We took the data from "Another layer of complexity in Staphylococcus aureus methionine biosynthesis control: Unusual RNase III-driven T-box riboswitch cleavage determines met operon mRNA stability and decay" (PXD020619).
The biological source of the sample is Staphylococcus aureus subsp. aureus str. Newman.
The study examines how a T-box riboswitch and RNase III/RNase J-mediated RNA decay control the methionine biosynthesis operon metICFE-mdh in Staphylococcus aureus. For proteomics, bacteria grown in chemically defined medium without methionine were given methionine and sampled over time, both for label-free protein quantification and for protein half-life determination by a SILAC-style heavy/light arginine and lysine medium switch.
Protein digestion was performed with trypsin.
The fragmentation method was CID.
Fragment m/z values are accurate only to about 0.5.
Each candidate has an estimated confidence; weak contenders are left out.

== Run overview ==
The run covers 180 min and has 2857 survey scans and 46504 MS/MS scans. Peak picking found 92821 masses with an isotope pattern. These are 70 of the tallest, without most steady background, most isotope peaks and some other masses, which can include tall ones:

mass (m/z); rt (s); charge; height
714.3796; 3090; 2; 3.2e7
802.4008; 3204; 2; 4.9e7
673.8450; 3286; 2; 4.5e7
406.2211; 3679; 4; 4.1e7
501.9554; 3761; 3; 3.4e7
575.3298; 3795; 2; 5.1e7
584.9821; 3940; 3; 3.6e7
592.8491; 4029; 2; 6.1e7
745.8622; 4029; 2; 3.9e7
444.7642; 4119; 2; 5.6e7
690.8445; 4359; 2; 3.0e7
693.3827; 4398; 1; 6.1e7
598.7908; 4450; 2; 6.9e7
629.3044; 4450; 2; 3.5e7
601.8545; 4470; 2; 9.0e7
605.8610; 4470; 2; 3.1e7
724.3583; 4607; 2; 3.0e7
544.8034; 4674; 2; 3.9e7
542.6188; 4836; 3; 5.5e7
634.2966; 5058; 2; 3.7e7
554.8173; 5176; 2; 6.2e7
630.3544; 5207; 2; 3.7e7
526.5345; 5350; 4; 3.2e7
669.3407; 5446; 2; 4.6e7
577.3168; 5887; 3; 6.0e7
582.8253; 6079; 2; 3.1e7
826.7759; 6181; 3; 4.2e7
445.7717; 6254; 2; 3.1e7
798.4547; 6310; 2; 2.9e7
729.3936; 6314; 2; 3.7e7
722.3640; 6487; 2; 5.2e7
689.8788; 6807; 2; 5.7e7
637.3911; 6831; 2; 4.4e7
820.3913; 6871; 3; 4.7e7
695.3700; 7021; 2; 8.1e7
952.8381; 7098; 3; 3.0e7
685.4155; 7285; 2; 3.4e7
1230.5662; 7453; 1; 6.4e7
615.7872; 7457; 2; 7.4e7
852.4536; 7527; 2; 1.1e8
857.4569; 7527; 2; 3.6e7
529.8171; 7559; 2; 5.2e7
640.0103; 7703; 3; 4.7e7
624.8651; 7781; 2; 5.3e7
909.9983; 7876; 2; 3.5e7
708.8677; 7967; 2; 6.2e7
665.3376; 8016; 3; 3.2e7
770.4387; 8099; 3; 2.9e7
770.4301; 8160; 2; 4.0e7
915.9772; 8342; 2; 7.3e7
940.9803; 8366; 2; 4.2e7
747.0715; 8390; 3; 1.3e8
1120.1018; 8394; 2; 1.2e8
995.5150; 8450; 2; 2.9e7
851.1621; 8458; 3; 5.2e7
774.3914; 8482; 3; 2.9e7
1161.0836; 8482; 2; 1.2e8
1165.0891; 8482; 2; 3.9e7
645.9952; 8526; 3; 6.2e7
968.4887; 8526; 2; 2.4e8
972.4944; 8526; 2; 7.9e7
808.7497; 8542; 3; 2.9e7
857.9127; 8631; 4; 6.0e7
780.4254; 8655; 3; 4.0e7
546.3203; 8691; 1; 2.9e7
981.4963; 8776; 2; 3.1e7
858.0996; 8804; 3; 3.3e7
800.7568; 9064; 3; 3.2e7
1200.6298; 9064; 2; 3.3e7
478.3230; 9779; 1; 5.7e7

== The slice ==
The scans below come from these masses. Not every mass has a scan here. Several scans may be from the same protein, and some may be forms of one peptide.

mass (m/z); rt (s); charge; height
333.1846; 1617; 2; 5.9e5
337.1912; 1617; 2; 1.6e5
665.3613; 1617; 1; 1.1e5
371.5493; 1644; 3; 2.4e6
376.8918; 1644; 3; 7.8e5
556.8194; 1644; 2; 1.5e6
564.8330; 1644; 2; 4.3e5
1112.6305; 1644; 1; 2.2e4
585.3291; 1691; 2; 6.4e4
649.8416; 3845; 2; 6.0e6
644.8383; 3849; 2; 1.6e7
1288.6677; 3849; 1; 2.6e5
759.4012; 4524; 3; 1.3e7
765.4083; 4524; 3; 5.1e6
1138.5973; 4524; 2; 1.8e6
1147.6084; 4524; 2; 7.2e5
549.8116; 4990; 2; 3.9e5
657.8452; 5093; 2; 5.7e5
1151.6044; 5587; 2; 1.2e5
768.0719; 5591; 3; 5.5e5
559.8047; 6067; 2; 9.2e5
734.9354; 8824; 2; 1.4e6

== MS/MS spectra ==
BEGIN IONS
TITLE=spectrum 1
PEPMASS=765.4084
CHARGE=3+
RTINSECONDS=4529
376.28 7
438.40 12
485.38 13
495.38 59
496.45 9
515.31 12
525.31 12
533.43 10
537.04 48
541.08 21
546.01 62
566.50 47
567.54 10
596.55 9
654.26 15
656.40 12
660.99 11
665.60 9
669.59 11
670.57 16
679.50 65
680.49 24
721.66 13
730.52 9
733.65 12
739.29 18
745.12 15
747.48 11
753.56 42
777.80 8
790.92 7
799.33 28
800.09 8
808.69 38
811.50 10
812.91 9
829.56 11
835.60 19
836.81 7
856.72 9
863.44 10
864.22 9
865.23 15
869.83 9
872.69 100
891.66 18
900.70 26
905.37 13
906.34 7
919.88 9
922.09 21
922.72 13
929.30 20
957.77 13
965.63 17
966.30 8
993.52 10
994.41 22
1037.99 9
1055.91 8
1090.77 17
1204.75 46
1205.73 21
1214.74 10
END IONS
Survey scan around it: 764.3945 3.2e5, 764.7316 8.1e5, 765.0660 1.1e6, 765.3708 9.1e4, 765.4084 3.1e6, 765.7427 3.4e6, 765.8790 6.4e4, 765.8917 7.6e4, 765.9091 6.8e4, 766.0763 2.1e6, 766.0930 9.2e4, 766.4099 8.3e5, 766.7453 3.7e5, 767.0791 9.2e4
Candidate peptides:
- YGSGSVFMK[Label:13C(6)15N(2)]PAAPGTGVIAGGPVR[Label:13C(6)15N(4)]: firm, 99%
From: Small ribosomal subunit protein uS5 (rpsE, P66578)
Ions assigned:
- 438.40: y4
- 495.38: y5
- 496.45: y5 13C
- 533.43: y17^3+ or b6-18
- 537.04: y12-18^2+
- 546.01: y12^2+
- 566.50: y6
- 665.60: y15^2+
- 679.50: y7
- 680.49: y7 13C
- 721.66: b15-18^2+
- 730.52: b15^2+
- 733.65: y16^2+
- 799.33: y17^2+
- 808.69: b17^2+
- 811.50: b8-18
- 829.56: b8
- 835.60: y9
- 865.23: b18^2+
- 872.69: y18^2+
- 891.66: b19-18^2+
- 900.70: b19^2+
- 922.09: y19^2+
- 929.30: b20^2+
- 957.77: b21^2+
- 965.63: b9 or y20^2+
- 994.41: y21^2+
- 1037.99: y22^2+
- 1055.91: b23^2+
- 1090.77: y12
- 1204.75: b12
- 1205.73: b12 13C

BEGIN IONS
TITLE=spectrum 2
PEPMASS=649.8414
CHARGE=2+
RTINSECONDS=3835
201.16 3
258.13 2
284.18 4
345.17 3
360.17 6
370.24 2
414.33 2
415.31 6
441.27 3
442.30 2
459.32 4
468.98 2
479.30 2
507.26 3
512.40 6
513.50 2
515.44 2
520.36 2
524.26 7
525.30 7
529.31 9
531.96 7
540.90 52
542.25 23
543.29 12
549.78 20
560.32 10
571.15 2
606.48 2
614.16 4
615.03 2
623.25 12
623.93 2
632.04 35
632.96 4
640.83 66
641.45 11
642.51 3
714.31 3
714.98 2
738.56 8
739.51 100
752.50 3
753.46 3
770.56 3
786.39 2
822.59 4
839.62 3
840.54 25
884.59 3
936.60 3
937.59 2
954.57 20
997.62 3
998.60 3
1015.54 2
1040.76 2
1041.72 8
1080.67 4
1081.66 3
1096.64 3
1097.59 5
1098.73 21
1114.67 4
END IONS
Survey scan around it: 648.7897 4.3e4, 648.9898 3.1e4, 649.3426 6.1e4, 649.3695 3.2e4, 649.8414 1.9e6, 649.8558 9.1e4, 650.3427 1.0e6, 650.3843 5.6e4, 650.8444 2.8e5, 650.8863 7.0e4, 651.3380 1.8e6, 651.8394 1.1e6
Candidate peptides:
- SLGSNTPINMVR[Label:13C(6)15N(4)]: firm, 99%
From: Small ribosomal subunit protein uS5 (rpsE, P66578)
Ions assigned:
- 201.16: b2
- 284.18: y2
- 345.17: b4
- 415.31: y3
- 441.27: b5-18
- 459.32: b5
- 529.31: y4
- 540.90: y10-18^2+
- 542.25: b6-18
- 549.78: y10^2+
- 560.32: b6
- 606.48: y11^2+
- 640.83: p-18^2+
- 739.51: y6
- 752.50: b8-18
- 753.46: b8-17
- 770.56: b8
- 822.59: y7-18
- 840.54: y7
- 884.59: b9
- 936.60: y8-18
- 954.57: y8
- 997.62: b10-18
- 1015.54: b10
- 1041.72: y9
- 1080.67: y10-18
- 1096.64: b11-18
- 1097.59: b11-17
- 1098.73: y10
- 1114.67: b11

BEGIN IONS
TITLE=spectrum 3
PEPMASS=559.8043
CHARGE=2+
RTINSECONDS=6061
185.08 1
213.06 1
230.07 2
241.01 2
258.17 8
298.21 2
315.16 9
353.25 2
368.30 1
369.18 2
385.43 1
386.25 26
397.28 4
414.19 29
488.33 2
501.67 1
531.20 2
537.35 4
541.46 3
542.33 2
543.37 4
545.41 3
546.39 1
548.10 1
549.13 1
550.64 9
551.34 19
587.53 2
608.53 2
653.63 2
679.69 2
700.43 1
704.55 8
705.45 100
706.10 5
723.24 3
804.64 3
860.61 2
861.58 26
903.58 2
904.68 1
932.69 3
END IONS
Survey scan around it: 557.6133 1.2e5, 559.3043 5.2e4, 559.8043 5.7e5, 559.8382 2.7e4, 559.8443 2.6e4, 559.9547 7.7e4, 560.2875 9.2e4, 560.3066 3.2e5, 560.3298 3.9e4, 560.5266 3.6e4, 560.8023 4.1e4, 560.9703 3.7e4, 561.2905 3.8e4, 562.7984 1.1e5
Candidate peptides:
- DAARYGALPGK: speculative, 30%
From: Uncharacterized protein (QU38_02295, A0AA40JQ26), if the peptide is right
Ions assigned:
- 230.07: a3
- 258.17: b3
- 386.25: a4
- 414.19: b4 or y4
- 550.64: p-18^2+
- 705.45: y7
- 861.58: y8
- 932.69: y9

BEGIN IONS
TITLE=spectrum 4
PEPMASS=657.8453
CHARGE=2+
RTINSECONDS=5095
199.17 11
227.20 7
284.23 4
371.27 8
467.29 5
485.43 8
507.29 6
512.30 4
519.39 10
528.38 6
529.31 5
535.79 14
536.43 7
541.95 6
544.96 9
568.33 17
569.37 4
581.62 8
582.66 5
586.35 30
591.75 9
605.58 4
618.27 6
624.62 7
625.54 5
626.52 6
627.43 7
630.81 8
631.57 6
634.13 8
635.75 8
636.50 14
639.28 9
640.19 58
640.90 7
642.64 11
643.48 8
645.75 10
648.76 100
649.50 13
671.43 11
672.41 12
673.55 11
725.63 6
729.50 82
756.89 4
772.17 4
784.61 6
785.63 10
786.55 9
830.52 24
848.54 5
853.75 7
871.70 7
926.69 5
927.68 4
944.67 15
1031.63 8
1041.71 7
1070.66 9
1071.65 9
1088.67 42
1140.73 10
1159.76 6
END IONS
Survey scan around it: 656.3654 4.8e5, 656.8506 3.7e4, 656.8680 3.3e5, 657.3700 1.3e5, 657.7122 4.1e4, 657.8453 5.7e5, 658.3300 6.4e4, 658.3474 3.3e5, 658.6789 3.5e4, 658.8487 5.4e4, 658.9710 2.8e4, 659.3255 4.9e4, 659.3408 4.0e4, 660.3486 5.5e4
Candidate peptides:
- [Delta:H(2)C(2)]-SLGSNTPINMVR: fair, 65%
From: Small ribosomal subunit protein uS5 (rpsE, P66578), if the peptide is right
Ions assigned:
- 199.17: a2
- 227.20: b2
- 284.23: b3
- 371.27: b4
- 467.29: b5-18
- 485.43: b5
- 519.39: y4
- 544.96: y10^2+
- 568.33: b6-18
- 586.35: b6
- 648.76: p-18^2+
- 729.50: y6
- 830.52: y7
- 926.69: y8-18
- 944.67: y8
- 1031.63: y9
- 1041.71: b10
- 1070.66: y10-18
- 1071.65: y10-17
- 1088.67: y10
- 1140.73: b11

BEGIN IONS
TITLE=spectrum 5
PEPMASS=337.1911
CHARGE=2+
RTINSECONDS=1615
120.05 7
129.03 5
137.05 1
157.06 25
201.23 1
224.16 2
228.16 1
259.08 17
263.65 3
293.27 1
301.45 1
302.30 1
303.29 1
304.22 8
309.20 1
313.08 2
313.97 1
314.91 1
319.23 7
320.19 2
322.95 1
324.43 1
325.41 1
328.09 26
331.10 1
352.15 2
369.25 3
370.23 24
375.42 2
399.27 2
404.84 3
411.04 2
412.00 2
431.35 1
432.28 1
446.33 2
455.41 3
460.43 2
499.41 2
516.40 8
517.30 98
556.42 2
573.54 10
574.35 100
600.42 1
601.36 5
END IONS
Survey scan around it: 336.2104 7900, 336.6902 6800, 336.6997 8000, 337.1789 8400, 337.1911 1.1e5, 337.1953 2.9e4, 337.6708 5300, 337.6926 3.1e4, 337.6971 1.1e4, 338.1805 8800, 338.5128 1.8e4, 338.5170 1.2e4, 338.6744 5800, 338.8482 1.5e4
Candidate peptides:
- VGFGTGK[Label:13C(6)15N(2)]: firm, 98%
From: Small ribosomal subunit protein uS5 (rpsE, P66578)
Ions assigned:
- 120.05: imm(F)
- 129.03: a2
- 157.06: b2
- 259.08: y5^2+
- 304.22: b3
- 313.08: y3
- 328.09: p-18^2+
- 370.23: y4
- 517.30: y5
- 574.35: y6

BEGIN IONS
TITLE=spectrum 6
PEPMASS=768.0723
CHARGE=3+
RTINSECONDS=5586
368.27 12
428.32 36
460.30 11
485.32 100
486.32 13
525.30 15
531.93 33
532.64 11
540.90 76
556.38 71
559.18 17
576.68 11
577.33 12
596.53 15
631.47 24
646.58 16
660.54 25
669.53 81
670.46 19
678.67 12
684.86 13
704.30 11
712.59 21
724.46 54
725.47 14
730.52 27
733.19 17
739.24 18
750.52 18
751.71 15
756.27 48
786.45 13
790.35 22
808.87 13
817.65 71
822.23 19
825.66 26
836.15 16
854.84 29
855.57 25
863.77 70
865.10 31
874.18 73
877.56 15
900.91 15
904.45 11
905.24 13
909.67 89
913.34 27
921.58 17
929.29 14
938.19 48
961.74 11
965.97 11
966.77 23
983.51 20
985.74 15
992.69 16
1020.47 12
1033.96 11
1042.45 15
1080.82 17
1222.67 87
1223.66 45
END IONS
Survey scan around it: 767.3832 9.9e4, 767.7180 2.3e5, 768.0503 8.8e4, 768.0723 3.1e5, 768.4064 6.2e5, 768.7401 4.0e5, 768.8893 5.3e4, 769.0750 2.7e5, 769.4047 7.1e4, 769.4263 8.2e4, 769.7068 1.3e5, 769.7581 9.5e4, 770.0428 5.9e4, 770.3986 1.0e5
Candidate peptides:
- [Delta:H(2)C(2)]-YGSGSVFMKPAAPGTGVIAGGPVR: good, 85%
From: Small ribosomal subunit protein uS5 (rpsE, P66578)
Ions assigned:
- 428.32: y4
- 460.30: b5-18
- 485.32: y5
- 486.32: y5 13C
- 540.90: y12^2+ or b10^2+
- 556.38: y6
- 576.68: y13^2+ or b11^2+
- 577.33: b6
- 660.54: b13^2+ or y15^2+
- 669.53: y7
- 670.46: y7 13C
- 724.46: y16^2+ or b7
- 730.52: b15-18^2+
- 750.52: y8-18
- 790.35: y17^2+
- 817.65: b17^2+
- 825.66: y9
- 863.77: y18^2+
- 865.10: b18-18^2+
- 874.18: b18^2+
- 909.67: b19^2+
- 913.34: y19^2+
- 938.19: b20^2+
- 966.77: b21^2+
- 983.51: b9
- 1222.67: b12 or y14

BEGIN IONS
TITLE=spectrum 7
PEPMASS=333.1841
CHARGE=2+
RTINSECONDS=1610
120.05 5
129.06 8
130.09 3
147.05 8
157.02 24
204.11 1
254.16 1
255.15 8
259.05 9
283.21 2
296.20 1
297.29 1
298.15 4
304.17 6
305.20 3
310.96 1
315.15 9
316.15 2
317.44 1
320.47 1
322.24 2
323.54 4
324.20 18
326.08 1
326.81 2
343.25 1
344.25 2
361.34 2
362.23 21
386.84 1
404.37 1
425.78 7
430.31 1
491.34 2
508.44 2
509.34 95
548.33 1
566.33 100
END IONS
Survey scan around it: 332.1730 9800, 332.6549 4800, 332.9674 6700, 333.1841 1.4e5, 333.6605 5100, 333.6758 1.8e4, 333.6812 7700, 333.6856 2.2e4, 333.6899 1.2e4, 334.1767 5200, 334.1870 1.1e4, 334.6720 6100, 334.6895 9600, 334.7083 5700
Relative to scan 5, this peptide measures about 8.01 Da lighter. The peaks in common include scan 5's b2 and b3. Moved by the same mass, divided by the ion's charge: scan 5's y3 to 305.20, y4 to 362.23, y5 to 509.34, y5^2+ to 255.15, y6 to 566.33.
Candidate peptides:
- VGFGTGK: firm, 99%
From: Small ribosomal subunit protein uS5 (rpsE, P66578)
Ions assigned:
- 120.05: imm(F)
- 147.05: y1
- 157.02: b2
- 255.15: y5^2+
- 304.17: b3
- 305.20: y3
- 324.20: p-18^2+
- 344.25: y4-18
- 362.23: y4
- 509.34: y5
- 566.33: y6

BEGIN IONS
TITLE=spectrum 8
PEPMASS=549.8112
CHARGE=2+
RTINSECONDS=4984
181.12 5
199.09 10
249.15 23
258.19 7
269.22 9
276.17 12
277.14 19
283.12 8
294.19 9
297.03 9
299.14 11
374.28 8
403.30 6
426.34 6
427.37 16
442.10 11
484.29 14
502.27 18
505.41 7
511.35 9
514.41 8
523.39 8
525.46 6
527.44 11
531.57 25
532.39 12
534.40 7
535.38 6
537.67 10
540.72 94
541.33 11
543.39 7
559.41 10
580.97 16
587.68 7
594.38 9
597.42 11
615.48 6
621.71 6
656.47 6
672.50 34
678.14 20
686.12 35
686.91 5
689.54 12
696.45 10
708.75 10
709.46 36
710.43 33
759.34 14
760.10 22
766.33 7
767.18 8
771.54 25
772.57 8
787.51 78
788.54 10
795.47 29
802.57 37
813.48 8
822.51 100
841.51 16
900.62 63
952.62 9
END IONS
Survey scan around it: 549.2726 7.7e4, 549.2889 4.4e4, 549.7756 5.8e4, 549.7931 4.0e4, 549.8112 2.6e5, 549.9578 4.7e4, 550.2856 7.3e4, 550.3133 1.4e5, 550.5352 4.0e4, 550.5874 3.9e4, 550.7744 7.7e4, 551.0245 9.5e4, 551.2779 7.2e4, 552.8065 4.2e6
Candidate peptides:
- [Delta:H(2)C(2)]-ATIDGLQNLK: fair, 65%
From: Small ribosomal subunit protein uS5 (rpsE, P66578), if the peptide is right
Ions assigned:
- 181.12: b2-18
- 199.09: b2
- 294.19: b3-18
- 374.28: y3
- 427.37: b4
- 484.29: b5
- 502.27: y4
- 540.72: p-18^2+
- 597.42: b6
- 615.48: y5
- 672.50: y6
- 787.51: y7
- 788.54: y7 13C
- 822.51: b8-17
- 900.62: y8
- 952.62: b9

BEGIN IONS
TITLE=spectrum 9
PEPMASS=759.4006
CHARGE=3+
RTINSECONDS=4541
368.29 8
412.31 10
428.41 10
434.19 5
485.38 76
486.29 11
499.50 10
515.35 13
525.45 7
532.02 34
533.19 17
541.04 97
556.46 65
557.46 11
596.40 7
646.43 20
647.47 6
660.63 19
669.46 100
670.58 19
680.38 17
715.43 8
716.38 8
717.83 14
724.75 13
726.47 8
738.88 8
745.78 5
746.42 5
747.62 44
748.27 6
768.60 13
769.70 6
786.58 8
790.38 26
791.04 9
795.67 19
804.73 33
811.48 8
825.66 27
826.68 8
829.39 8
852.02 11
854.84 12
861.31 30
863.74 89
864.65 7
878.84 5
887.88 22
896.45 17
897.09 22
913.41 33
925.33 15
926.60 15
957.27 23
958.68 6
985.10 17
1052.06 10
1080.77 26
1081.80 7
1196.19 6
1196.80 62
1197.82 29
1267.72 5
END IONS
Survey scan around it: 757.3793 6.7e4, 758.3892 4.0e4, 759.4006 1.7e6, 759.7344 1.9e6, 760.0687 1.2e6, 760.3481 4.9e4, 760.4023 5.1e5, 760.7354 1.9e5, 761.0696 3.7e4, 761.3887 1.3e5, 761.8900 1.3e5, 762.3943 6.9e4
Compared with scan 6, the neutral mass is about 26.02 Da lighter. Recurring here: that scan's y4, y5, y6, y7, y9, y17^2+, y18^2+ and y19^2+. Moved by the same mass, divided by the ion's charge: scan 6's b17^2+ to 804.73, b18^2+ to 861.31, b19^2+ to 896.45, b20^2+ to 925.33.
Candidate peptides:
- YGSGSVFMKPAAPGTGVIAGGPVR: firm, 99%
From: Small ribosomal subunit protein uS5 (rpsE, P66578)
Ions assigned:
- 428.41: y4
- 434.19: b5-18
- 485.38: y5
- 486.29: y5 13C
- 541.04: y12^2+
- 556.46: y6
- 557.46: y6 13C
- 660.63: y15^2+
- 669.46: y7
- 670.58: y7 13C
- 680.38: b7-18 or y22-18^3+
- 724.75: y16^2+
- 726.47: b15^2+
- 768.60: y8
- 769.70: y8 13C
- 790.38: y17^2+
- 795.67: b17-18^2+
- 804.73: b17^2+
- 811.48: b8-18
- 825.66: y9
- 826.68: y9 13C
- 829.39: b8
- 852.02: b18-18^2+
- 861.31: b18^2+
- 863.74: y18^2+
- 896.45: b19^2+
- 913.41: y19^2+
- 925.33: b20^2+
- 926.60: y10
- 985.10: y21^2+
- 1080.77: y12
- 1081.80: y12 13C
- 1196.80: b12
- 1197.82: b12 13C

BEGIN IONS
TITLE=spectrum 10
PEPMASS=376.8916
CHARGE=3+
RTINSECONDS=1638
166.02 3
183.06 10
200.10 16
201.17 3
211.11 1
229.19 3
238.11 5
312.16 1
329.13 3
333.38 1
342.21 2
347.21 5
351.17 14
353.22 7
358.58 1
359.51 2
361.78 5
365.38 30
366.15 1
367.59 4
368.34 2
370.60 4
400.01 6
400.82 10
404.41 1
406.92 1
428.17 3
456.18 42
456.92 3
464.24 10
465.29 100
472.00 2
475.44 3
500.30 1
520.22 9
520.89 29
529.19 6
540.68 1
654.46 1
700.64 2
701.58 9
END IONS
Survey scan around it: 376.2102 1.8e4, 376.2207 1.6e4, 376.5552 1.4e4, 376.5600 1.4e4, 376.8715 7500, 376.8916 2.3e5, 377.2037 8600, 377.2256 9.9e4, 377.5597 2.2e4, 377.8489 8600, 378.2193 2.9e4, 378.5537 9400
Candidate peptides:
- AQEVPEAIK[Label:13C(6)15N(2)]K[Label:13C(6)15N(2)]: firm, 99%
From: Small ribosomal subunit protein uS5 (rpsE, P66578)
Ions assigned:
- 183.06: b2-17
- 200.10: b2
- 329.13: b3
- 342.21: y6-18^2+
- 351.17: y6^2+
- 400.82: y7^2+
- 428.17: b4
- 456.18: y8-18^2+
- 465.29: y8^2+
- 475.44: y4
- 520.22: y9-18^2+
- 701.58: y6

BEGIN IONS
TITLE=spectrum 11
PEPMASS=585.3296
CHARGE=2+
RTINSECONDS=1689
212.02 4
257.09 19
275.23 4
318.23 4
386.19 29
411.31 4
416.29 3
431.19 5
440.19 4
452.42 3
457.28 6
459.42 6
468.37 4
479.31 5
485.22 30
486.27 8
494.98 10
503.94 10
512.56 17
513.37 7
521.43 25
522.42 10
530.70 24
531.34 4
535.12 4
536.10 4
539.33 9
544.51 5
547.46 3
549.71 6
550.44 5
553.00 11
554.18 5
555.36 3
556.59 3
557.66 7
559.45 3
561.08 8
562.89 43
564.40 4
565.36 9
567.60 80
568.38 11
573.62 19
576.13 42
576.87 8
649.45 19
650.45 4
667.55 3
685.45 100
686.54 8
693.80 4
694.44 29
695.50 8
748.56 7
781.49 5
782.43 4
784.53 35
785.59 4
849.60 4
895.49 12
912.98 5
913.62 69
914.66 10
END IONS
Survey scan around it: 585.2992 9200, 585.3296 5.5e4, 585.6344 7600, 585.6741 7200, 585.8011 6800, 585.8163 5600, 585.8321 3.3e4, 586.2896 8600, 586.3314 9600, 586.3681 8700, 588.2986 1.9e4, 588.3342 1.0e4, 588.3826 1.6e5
Candidate peptides:
- [Carbamidomethyl]-AQEVPEAIKK: fair, 70%
From: Small ribosomal subunit protein uS5 (rpsE, P66578), if the peptide is right
Ions assigned:
- 257.09: b2
- 275.23: y2
- 386.19: b3
- 459.42: y4
- 468.37: b4-17
- 485.22: b4
- 486.27: b4 13C
- 512.56: y9-18^2+ or b9^2+
- 521.43: y9^2+
- 564.40: b5-18
- 565.36: b5-17
- 576.13: p-18^2+
- 685.45: y6
- 686.54: y6 13C
- 782.43: b7
- 784.53: y7
- 785.59: y7 13C
- 895.49: b8
- 913.62: y8
- 914.66: y8 13C

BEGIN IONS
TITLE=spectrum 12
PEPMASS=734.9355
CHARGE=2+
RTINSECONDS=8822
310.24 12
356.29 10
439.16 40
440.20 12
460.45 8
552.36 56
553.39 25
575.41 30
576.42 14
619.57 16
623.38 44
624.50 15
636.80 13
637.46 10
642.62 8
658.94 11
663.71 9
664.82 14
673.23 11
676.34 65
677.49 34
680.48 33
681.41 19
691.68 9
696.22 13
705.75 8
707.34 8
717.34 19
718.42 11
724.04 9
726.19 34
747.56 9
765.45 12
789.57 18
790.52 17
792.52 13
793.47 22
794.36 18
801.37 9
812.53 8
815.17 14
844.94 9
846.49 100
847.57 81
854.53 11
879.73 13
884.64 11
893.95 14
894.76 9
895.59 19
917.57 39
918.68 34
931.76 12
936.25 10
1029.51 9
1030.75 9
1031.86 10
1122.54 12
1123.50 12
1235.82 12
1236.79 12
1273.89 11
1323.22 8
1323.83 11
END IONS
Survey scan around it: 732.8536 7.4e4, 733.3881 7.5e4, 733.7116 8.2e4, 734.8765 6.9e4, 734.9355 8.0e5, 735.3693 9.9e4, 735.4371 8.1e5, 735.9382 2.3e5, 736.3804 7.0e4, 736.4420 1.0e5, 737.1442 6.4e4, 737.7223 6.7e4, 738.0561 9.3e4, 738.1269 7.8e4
Candidate peptides:
- [Delta:H(2)C(2)]-AVLELAGITDILSK: good, 90%
From: Small ribosomal subunit protein uS5 (rpsE, P66578)
Ions assigned:
- 310.24: b3
- 439.16: b4
- 440.20: b4 13C
- 460.45: y4
- 552.36: b5
- 553.39: b5 13C
- 575.41: y5
- 576.42: y5 13C
- 623.38: b6
- 624.50: b6 13C
- 676.34: y6
- 677.49: y6 13C
- 680.48: b7
- 681.41: b7 13C
- 726.19: p-18^2+
- 789.57: y7
- 793.47: b8
- 846.49: y8
- 917.57: y9
- 1030.75: y10
- 1122.54: b11
- 1235.82: b12
- 1236.79: b12 13C

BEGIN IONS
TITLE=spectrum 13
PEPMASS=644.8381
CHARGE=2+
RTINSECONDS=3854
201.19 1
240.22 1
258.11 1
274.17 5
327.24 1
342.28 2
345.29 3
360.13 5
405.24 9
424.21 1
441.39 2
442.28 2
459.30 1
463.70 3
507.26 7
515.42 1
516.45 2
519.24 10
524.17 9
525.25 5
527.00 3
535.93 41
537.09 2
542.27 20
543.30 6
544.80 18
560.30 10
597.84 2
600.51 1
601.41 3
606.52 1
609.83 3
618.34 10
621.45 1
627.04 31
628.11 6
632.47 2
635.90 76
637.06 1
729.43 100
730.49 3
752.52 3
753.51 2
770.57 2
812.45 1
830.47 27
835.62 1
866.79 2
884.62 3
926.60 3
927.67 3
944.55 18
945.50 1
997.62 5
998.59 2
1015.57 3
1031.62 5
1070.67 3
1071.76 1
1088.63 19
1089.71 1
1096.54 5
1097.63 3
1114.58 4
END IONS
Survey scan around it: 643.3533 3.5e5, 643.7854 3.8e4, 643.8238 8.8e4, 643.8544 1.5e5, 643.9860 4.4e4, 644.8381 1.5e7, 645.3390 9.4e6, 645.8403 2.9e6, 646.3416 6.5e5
Against scan 2, this peptide measures about 10.01 Da lighter. Shared peaks include that scan's b4, b6, b8, b10 and b11. Moved by the same mass: scan 2's y2 to 274.17, y3 to 405.24, y4 to 519.24, y6 to 729.43, y7 to 830.47.
Candidate peptides:
- SLGSNTPINMVR: firm, 99%
From: Small ribosomal subunit protein uS5 (rpsE, P66578)
Ions assigned:
- 274.17: y2
- 345.29: b4
- 405.24: y3
- 507.26: y9-18^2+
- 519.24: y4
- 535.93: y10-18^2+
- 542.27: b6-18
- 544.80: y10^2+
- 560.30: b6
- 601.41: y11^2+
- 635.90: p-18^2+
- 729.43: y6
- 730.49: y6 13C
- 752.52: b8-18
- 770.57: b8
- 830.47: y7
- 926.60: y8-18
- 944.55: y8
- 945.50: y8 13C
- 997.62: b10-18
- 998.59: b10-18 13C
- 1015.57: b10
- 1031.62: y9
- 1070.67: y10-18
- 1071.76: y10-18 13C
- 1088.63: y10
- 1089.71: y10 13C
- 1096.54: b11-18
- 1114.58: b11

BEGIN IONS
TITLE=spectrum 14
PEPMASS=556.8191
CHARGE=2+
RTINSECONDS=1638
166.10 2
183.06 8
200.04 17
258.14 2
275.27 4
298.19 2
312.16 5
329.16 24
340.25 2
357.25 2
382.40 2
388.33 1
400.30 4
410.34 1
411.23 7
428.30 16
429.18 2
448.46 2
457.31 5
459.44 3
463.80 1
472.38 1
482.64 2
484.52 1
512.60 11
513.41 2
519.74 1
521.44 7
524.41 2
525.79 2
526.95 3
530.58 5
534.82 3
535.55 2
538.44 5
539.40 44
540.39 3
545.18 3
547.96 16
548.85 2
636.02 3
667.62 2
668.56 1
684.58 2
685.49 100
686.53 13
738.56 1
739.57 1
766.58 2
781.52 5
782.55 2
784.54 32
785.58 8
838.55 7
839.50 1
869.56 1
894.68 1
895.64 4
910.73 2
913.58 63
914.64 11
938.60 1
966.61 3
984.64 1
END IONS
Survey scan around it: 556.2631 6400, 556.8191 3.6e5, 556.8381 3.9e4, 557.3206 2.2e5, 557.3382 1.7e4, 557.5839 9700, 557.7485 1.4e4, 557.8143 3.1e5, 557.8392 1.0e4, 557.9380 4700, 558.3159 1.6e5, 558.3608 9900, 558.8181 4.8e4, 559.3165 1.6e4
Against scan 10, this peptide measures about 16.03 Da lighter. The peaks in common include scan 10's b2, b3 and b4. Shifted by that mass, divided by the ion's charge: scan 10's y4 to 459.44, y6 to 685.49, y8^2+ to 457.31.
Candidate peptides:
- AQEVPEAIKK: firm, 99%
From: Small ribosomal subunit protein uS5 (rpsE, P66578)
Ions assigned:
- 183.06: b2-17
- 200.04: b2
- 258.14: y2-17
- 275.27: y2
- 312.16: b3-17
- 329.16: b3
- 400.30: a4
- 411.23: b4-17
- 428.30: b4
- 429.18: b4 13C
- 457.31: y8^2+
- 459.44: y4
- 512.60: y9-18^2+
- 521.44: y9^2+
- 547.96: p-18^2+
- 685.49: y6
- 686.53: y6 13C
- 784.54: y7
- 785.58: y7 13C
- 838.55: b8
- 839.50: b8 13C
- 895.64: y8-18
- 913.58: y8
- 914.64: y8 13C
- 966.61: b9

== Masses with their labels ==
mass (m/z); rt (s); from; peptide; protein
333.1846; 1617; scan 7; VGFGTGK; rpsE
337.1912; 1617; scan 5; VGFGTGK[Label:13C(6)15N(2)]; rpsE
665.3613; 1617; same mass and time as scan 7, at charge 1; VGFGTGK; rpsE
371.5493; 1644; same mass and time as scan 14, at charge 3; AQEVPEAIKK; rpsE
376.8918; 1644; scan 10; AQEVPEAIK[Label:13C(6)15N(2)]K[Label:13C(6)15N(2)]; rpsE
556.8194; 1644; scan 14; AQEVPEAIKK; rpsE
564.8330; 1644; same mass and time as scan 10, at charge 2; AQEVPEAIK[Label:13C(6)15N(2)]K[Label:13C(6)15N(2)]; rpsE
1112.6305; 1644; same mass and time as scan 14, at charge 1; AQEVPEAIKK; rpsE
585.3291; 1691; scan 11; [Carbamidomethyl]-AQEVPEAIKK (uncertain); rpsE, if the peptide is right
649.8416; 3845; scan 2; SLGSNTPINMVR[Label:13C(6)15N(4)]; rpsE
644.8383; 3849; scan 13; SLGSNTPINMVR; rpsE
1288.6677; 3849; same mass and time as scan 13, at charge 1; SLGSNTPINMVR; rpsE
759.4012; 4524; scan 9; YGSGSVFMKPAAPGTGVIAGGPVR; rpsE
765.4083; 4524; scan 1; YGSGSVFMK[Label:13C(6)15N(2)]PAAPGTGVIAGGPVR[Label:13C(6)15N(4)]; rpsE
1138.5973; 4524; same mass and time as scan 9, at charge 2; YGSGSVFMKPAAPGTGVIAGGPVR; rpsE
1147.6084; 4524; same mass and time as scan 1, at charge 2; YGSGSVFMK[Label:13C(6)15N(2)]PAAPGTGVIAGGPVR[Label:13C(6)15N(4)]; rpsE
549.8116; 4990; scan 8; [Delta:H(2)C(2)]-ATIDGLQNLK (uncertain); rpsE, if the peptide is right
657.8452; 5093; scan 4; [Delta:H(2)C(2)]-SLGSNTPINMVR (uncertain); rpsE, if the peptide is right
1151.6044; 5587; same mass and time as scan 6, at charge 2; [Delta:H(2)C(2)]-YGSGSVFMKPAAPGTGVIAGGPVR; rpsE
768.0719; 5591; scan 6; [Delta:H(2)C(2)]-YGSGSVFMKPAAPGTGVIAGGPVR; rpsE
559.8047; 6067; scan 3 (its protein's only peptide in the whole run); DAARYGALPGK (only a guess); Uncharacterized protein (A0AA40JQ26), if the peptide is right (rests on one peptide)
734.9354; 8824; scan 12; [Delta:H(2)C(2)]-AVLELAGITDILSK; rpsE

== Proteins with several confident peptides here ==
- Scans 1, 2, 5, 6, 7, 9, 10, 12, 13 and 14: 5 peptides of Small ribosomal subunit protein uS5 (rpsE, P66578). These scans cover residues 46-62 and 89-138 of its 166 residues. Scans 4, 8 and 11 may belong here too.